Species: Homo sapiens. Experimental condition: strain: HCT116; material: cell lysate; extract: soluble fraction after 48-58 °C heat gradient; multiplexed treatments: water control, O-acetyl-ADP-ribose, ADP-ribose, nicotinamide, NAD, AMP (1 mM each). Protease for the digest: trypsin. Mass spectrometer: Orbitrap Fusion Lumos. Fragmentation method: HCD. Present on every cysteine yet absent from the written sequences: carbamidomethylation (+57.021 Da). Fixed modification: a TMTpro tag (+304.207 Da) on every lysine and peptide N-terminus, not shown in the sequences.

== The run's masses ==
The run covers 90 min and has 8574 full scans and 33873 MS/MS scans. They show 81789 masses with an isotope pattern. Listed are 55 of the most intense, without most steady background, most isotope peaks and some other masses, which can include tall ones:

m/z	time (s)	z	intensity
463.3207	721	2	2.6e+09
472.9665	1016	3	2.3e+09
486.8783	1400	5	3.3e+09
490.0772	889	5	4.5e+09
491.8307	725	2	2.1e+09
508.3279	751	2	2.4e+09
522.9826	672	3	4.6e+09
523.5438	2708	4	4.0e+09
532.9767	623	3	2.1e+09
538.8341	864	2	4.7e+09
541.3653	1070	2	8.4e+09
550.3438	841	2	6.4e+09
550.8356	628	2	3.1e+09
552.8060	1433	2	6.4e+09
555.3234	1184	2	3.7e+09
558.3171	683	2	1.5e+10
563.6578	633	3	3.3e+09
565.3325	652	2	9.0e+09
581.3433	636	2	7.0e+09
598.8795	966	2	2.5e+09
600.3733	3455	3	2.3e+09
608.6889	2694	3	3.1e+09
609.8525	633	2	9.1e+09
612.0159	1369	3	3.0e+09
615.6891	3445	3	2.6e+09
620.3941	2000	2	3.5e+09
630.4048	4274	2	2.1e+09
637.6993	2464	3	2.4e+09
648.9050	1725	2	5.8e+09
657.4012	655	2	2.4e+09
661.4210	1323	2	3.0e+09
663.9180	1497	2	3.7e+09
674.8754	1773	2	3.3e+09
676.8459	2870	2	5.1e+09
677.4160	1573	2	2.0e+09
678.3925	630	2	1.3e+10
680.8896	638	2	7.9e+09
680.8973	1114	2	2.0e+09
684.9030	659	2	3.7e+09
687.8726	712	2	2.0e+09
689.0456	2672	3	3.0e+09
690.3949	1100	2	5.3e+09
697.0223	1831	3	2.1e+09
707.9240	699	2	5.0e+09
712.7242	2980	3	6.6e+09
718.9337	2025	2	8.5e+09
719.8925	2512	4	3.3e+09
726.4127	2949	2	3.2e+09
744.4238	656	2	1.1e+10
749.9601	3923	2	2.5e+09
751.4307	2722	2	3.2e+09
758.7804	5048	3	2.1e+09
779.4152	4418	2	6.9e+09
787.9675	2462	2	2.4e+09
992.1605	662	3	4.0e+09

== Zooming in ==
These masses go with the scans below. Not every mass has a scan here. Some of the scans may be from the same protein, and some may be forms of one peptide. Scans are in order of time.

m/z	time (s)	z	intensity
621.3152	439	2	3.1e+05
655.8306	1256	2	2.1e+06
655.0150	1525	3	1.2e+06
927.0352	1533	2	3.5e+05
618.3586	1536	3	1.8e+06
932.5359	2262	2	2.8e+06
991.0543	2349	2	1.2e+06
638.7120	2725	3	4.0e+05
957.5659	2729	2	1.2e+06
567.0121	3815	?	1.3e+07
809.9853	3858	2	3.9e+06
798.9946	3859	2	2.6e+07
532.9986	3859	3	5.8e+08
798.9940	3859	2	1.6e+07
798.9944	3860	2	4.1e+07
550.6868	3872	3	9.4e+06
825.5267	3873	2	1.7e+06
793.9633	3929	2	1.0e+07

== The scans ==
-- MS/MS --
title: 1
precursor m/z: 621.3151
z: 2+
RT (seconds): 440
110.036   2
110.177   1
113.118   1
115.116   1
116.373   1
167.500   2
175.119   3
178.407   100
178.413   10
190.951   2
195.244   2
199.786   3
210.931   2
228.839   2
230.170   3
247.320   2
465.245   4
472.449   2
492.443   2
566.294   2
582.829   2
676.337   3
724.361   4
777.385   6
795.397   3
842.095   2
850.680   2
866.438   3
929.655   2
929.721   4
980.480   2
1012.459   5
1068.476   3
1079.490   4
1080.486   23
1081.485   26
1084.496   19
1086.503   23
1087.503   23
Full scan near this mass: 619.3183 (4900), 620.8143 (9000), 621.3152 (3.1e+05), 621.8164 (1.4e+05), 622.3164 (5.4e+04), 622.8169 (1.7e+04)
What it could be:
#1 CTGTAANSR (90%)
What each peak is:
777.385	y8
465.245	b1
724.361	b4
676.337	y7
175.119	y1
795.397	b5
866.438	b6
566.294	b2
980.480	b7

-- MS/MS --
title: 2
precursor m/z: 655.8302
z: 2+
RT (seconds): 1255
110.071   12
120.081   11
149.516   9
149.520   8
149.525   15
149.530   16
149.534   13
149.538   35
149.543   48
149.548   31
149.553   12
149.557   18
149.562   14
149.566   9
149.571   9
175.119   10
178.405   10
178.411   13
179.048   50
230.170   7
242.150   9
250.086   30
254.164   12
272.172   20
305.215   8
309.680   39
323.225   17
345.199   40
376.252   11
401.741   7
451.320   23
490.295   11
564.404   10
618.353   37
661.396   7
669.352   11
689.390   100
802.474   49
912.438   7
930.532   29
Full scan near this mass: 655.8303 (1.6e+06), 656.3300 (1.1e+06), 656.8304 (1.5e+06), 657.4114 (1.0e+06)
What it could be:
#1 ANQAIQMAC (99%)
What each peak is:
689.390	b4
179.048	y1
802.474	b5
618.353	b3
250.086	y2
930.532	b6
490.295	b2
376.252	b1
305.215	whole tag
661.396	a4

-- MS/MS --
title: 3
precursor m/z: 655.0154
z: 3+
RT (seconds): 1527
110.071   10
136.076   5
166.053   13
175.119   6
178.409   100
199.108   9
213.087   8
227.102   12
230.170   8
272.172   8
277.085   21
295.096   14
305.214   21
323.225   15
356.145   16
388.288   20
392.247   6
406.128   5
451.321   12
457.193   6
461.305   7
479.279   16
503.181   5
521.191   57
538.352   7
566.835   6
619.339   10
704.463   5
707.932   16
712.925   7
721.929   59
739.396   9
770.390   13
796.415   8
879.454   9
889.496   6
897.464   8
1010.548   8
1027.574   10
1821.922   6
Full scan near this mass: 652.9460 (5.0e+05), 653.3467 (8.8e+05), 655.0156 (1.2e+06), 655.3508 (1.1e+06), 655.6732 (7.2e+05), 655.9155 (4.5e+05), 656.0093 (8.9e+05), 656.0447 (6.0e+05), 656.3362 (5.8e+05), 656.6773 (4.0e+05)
What it could be:
#1 SSPYGTLKPEEM[Oxidation] (99%)
What each peak is:
721.929	b8 2+
521.191	y4
277.085	y2-H2O
305.214	whole tag
356.145	int. PEE
479.279	b2
295.096	y2
166.053	y1
227.102	int. PE
739.396	b4
879.454	b6-H2O
199.108	int. PE-CO
897.464	b6
1010.548	b7
796.415	b5
712.925	b8-H2O 2+
889.496	y5-CH4SO
392.247	b1
457.193	y4-CH4SO
503.181	y4-H2O
136.076	imm Y
406.128	y3-H2O
704.463	int. GTLK

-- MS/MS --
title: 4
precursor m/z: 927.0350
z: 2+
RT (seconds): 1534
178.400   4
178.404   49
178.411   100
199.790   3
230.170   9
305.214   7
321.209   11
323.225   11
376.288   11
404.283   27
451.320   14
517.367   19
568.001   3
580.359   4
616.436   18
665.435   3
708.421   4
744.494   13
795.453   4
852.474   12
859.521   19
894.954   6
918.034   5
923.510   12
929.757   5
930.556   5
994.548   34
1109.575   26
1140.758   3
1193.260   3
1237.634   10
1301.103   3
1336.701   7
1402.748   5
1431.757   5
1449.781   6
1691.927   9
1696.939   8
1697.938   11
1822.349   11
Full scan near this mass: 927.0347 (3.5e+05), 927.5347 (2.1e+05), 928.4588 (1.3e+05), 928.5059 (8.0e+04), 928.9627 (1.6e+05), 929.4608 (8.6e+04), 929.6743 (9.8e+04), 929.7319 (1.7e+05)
What it could be:
#1 VLVQN[Deamidated]AAGSQEK (99%)
What each peak is:
994.548	y7
404.283	b1
1109.575	y8
517.367	b2
859.521	b5
616.436	b3
451.320	y1
744.494	b4
852.474	y5
923.510	y6
376.288	a1
1237.634	y9
305.214	whole tag
1336.701	y10
1449.781	y11
930.556	b6
1402.748	b11
918.034	precursor-H2O 2+
708.421	y3
795.453	y4
580.359	y2

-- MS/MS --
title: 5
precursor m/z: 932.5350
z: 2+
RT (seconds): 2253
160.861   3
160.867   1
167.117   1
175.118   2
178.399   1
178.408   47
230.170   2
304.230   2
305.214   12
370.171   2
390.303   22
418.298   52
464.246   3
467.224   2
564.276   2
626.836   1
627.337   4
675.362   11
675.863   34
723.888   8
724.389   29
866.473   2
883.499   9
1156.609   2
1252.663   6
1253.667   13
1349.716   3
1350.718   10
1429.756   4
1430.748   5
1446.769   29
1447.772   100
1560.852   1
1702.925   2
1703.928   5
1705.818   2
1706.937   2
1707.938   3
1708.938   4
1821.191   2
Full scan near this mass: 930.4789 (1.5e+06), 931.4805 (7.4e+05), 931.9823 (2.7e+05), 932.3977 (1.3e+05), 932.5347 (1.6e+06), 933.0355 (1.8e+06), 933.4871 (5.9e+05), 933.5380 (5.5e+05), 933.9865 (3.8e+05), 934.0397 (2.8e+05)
What it could be:
#1 IPPPGSQPPVLNTSR (90%)
What each peak is:
418.298	b1
1446.769	y14
390.303	a1
305.214	whole tag
675.362	y13 2+
883.499	y8
723.888	y14 2+
1252.663	y12
1349.716	y13
564.276	int. PPPGSQ
175.118	y1
467.224	int. PPGSQ
866.473	y8-NH3
370.171	int. PGSQ
626.836	y12 2+

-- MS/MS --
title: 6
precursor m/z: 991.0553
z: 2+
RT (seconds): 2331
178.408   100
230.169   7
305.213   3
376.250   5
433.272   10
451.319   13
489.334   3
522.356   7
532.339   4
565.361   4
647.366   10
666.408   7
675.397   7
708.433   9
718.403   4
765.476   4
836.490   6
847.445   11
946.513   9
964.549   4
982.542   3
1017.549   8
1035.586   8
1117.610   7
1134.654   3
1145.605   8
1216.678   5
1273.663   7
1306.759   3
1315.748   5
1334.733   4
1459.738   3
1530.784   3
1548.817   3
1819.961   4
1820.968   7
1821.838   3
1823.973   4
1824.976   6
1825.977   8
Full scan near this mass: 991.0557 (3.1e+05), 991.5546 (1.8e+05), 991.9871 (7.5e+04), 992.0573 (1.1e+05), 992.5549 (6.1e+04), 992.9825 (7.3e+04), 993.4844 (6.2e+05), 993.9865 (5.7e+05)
What it could be:
#1 QVDAEVAQQWAK (99%)
What each peak is:
451.319	y1
847.445	b5
433.272	b1
647.366	b3
708.433	y3
946.513	b6
1017.549	b7
1035.586	y6
1145.605	b8
1273.663	b9
522.356	y2
836.490	y4
964.549	y5
1334.733	y9
718.403	b4
532.339	b2
1548.817	y11
305.213	whole tag
1459.738	b10
1134.654	y7
982.542	precursor-NH3 2+
1530.784	b11
Probable second peptide in the scan: AIADTGANVVVTGGK, 2+, precursor 991.08. Ions: b2 489.334, y3 565.361, y4 666.408, b4 675.397, y5 765.476, b9 1117.610, b10 1216.678, y11 1306.759, b11 1315.748

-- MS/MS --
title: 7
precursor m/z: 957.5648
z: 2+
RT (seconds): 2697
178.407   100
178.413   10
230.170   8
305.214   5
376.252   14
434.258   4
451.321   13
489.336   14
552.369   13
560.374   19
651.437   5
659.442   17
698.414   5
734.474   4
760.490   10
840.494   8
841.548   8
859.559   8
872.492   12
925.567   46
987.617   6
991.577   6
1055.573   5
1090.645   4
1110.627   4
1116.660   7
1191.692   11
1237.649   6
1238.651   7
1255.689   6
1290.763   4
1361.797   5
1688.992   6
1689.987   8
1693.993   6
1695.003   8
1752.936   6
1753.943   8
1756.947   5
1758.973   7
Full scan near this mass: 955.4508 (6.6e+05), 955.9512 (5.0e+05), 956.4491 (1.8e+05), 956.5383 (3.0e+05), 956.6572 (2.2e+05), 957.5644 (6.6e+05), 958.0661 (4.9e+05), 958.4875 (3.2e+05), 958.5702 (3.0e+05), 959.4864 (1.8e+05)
What it could be:
#1 AIAVTVQEM[Oxidation]VTK (99%)
What each peak is:
925.567	precursor-CH4SO 2+
560.374	b3
659.442	b4
376.252	b1
489.336	b2
451.321	y1
552.369	y2
1191.692	y8-CH4SO
760.490	b5
841.548	b6-H2O
859.559	b6
1116.660	b8
987.617	b7
991.577	y6-CH4SO
1255.689	y8
1361.797	y10-CH4SO
305.214	whole tag
1055.573	y6
651.437	y3
734.474	y4-CH4SO
1090.645	y7-CH4SO
1290.763	y9-CH4SO

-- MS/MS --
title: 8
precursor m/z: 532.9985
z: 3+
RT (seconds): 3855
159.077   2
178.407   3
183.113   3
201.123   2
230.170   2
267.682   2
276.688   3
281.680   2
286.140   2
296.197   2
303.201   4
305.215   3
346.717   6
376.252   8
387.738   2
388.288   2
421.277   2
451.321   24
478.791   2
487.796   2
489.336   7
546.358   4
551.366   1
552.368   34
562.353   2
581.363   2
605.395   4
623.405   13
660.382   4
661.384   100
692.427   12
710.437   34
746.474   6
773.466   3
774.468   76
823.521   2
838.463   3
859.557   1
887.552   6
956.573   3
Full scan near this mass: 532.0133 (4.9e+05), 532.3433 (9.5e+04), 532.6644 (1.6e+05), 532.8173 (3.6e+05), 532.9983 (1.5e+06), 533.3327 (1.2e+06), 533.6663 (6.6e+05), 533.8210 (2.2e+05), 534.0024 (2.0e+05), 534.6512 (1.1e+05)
What it could be:
#1 ALGDLISATK (99%)
What each peak is:
661.384	b4
774.468	b5
552.368	y2
710.437	y4
451.321	y1
623.405	y3
692.427	y4-H2O
376.252	b1
489.336	b2
346.717	y4-H2O 2+
887.552	b6
746.474	a5
546.358	b3
605.395	y3-H2O
303.201	y3-H2O 2+
956.573	b7-H2O
276.688	y2 2+
183.113	int. IS-H2O
305.215	whole tag
267.682	y2-H2O 2+
201.123	int. IS
159.077	int. SA
286.140	int. LGD
823.521	y5
859.557	a6

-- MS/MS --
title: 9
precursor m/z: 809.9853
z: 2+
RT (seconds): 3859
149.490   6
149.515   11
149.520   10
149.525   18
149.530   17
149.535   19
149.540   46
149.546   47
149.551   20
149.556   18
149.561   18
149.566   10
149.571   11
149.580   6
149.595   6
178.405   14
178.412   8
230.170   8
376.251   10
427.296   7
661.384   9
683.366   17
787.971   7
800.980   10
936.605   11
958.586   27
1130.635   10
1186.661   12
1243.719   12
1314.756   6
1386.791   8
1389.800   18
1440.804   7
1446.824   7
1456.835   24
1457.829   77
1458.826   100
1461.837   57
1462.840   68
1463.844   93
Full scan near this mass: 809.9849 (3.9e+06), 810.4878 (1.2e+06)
What it could be:
#1 ALGDLISATK and a sodium ion in place of a proton (+21.982 Da), position not fixed by the fragments (35%)
What each peak is:
683.366	b4
1243.719	y9
936.605	y6
1130.635	y8
376.251	b1
800.980	precursor-H2O 2+

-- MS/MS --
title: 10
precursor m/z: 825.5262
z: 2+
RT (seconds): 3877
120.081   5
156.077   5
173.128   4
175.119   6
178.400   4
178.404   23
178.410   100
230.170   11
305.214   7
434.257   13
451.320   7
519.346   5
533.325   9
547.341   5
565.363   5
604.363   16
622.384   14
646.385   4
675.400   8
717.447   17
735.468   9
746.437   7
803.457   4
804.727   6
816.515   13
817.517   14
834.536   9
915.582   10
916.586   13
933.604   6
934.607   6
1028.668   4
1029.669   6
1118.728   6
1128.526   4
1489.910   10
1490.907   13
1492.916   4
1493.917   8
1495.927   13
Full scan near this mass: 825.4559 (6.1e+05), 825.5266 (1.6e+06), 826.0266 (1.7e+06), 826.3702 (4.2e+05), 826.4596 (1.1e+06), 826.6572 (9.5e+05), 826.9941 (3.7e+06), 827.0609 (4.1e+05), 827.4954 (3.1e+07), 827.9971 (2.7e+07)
What it could be:
#1 EVAIVVLGNK (99%)
What each peak is:
717.447	b4
604.363	b3
817.517	y5-NH3
622.384	y3
434.257	b1
916.586	y6-NH3
816.515	b5
915.582	b6
533.325	b2
735.468	y4
834.536	y5
305.214	whole tag
451.320	y1
934.607	y6 13C
1029.669	y7-NH3
933.604	y6
565.363	y2
1028.668	b7

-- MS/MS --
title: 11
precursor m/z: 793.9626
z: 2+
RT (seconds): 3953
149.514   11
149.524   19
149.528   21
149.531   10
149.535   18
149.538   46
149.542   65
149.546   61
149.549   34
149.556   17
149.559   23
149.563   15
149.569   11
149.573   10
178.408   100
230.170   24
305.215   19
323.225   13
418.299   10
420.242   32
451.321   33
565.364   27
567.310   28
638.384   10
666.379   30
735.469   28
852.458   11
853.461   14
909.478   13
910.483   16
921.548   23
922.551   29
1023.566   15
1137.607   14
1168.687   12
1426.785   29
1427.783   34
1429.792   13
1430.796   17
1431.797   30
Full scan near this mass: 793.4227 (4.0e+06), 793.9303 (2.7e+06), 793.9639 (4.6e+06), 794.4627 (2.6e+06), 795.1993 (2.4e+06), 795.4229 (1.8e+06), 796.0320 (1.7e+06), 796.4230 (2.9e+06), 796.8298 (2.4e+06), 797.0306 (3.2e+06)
What it could be:
#1 DFVWGLNK (99%)
What each peak is:
451.321	y1
420.242	b1
666.379	b3
735.469	y4
567.310	b2
565.364	y2
921.548	y5
305.215	whole tag
909.478	b5
852.458	b4
638.384	a3

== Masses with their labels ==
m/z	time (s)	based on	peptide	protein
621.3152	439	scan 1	CTGTAANSR	PRKCD
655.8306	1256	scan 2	ANQAIQMAC	TLN1 (or a close relative)
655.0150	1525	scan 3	SSPYGTLKPEEM[Oxidation]	PRRC2B
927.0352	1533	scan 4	VLVQN[Deamidated]AAGSQEK	TLN1
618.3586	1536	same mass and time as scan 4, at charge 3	VLVQN[Deamidated]AAGSQEK	TLN1
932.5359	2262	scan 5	IPPPGSQPPVLNTSR	PRRC2B
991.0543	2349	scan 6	QVDAEVAQQWAK	NKIRAS1
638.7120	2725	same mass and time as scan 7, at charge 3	AIAVTVQEM[Oxidation]VTK	TLN1
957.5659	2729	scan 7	AIAVTVQEM[Oxidation]VTK	TLN1
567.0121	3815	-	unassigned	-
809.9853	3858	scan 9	ALGDLISATK + a sodium ion in place of a proton (+21.982 Da) (site open) (only a guess)	TLN1, if the peptide is right
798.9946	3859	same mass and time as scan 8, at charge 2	ALGDLISATK	TLN1
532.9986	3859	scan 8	ALGDLISATK	TLN1
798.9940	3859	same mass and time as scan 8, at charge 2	ALGDLISATK	TLN1
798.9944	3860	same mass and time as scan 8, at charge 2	ALGDLISATK	TLN1
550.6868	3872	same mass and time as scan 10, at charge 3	EVAIVVLGNK	NKIRAS1
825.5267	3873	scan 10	EVAIVVLGNK	NKIRAS1
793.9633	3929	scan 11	DFVWGLNK	PRKCD

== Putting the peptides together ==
- Scans 1 and 11: 2 peptides of Protein kinase C delta type (PRKCD, Q05655). These scans cover residues 177-184 and 208-216 of its 676 residues.
- Scans 2, 4, 7 and 8: 4 peptides of Talin-1 (TLN1, Q9Y490). These scans cover residues 1470-1478, 1863-1874, 2032-2043 and 2090-2099 of its 2541 residues. 1 of the peptides could also come from a close relative. Scan 9 may belong here too.
- Scans 3 and 5: 2 peptides of Protein PRRC2B (PRRC2B, Q5JSZ5). These scans cover residues 1690-1701 and 2112-2126 of its 2229 residues.
- Scans 6 and 10: 2 peptides of NF-kappa-B inhibitor-interacting Ras-like protein 1 (NKIRAS1, Q9NYS0). These scans cover residues 112-121 and 129-140 of its 192 residues.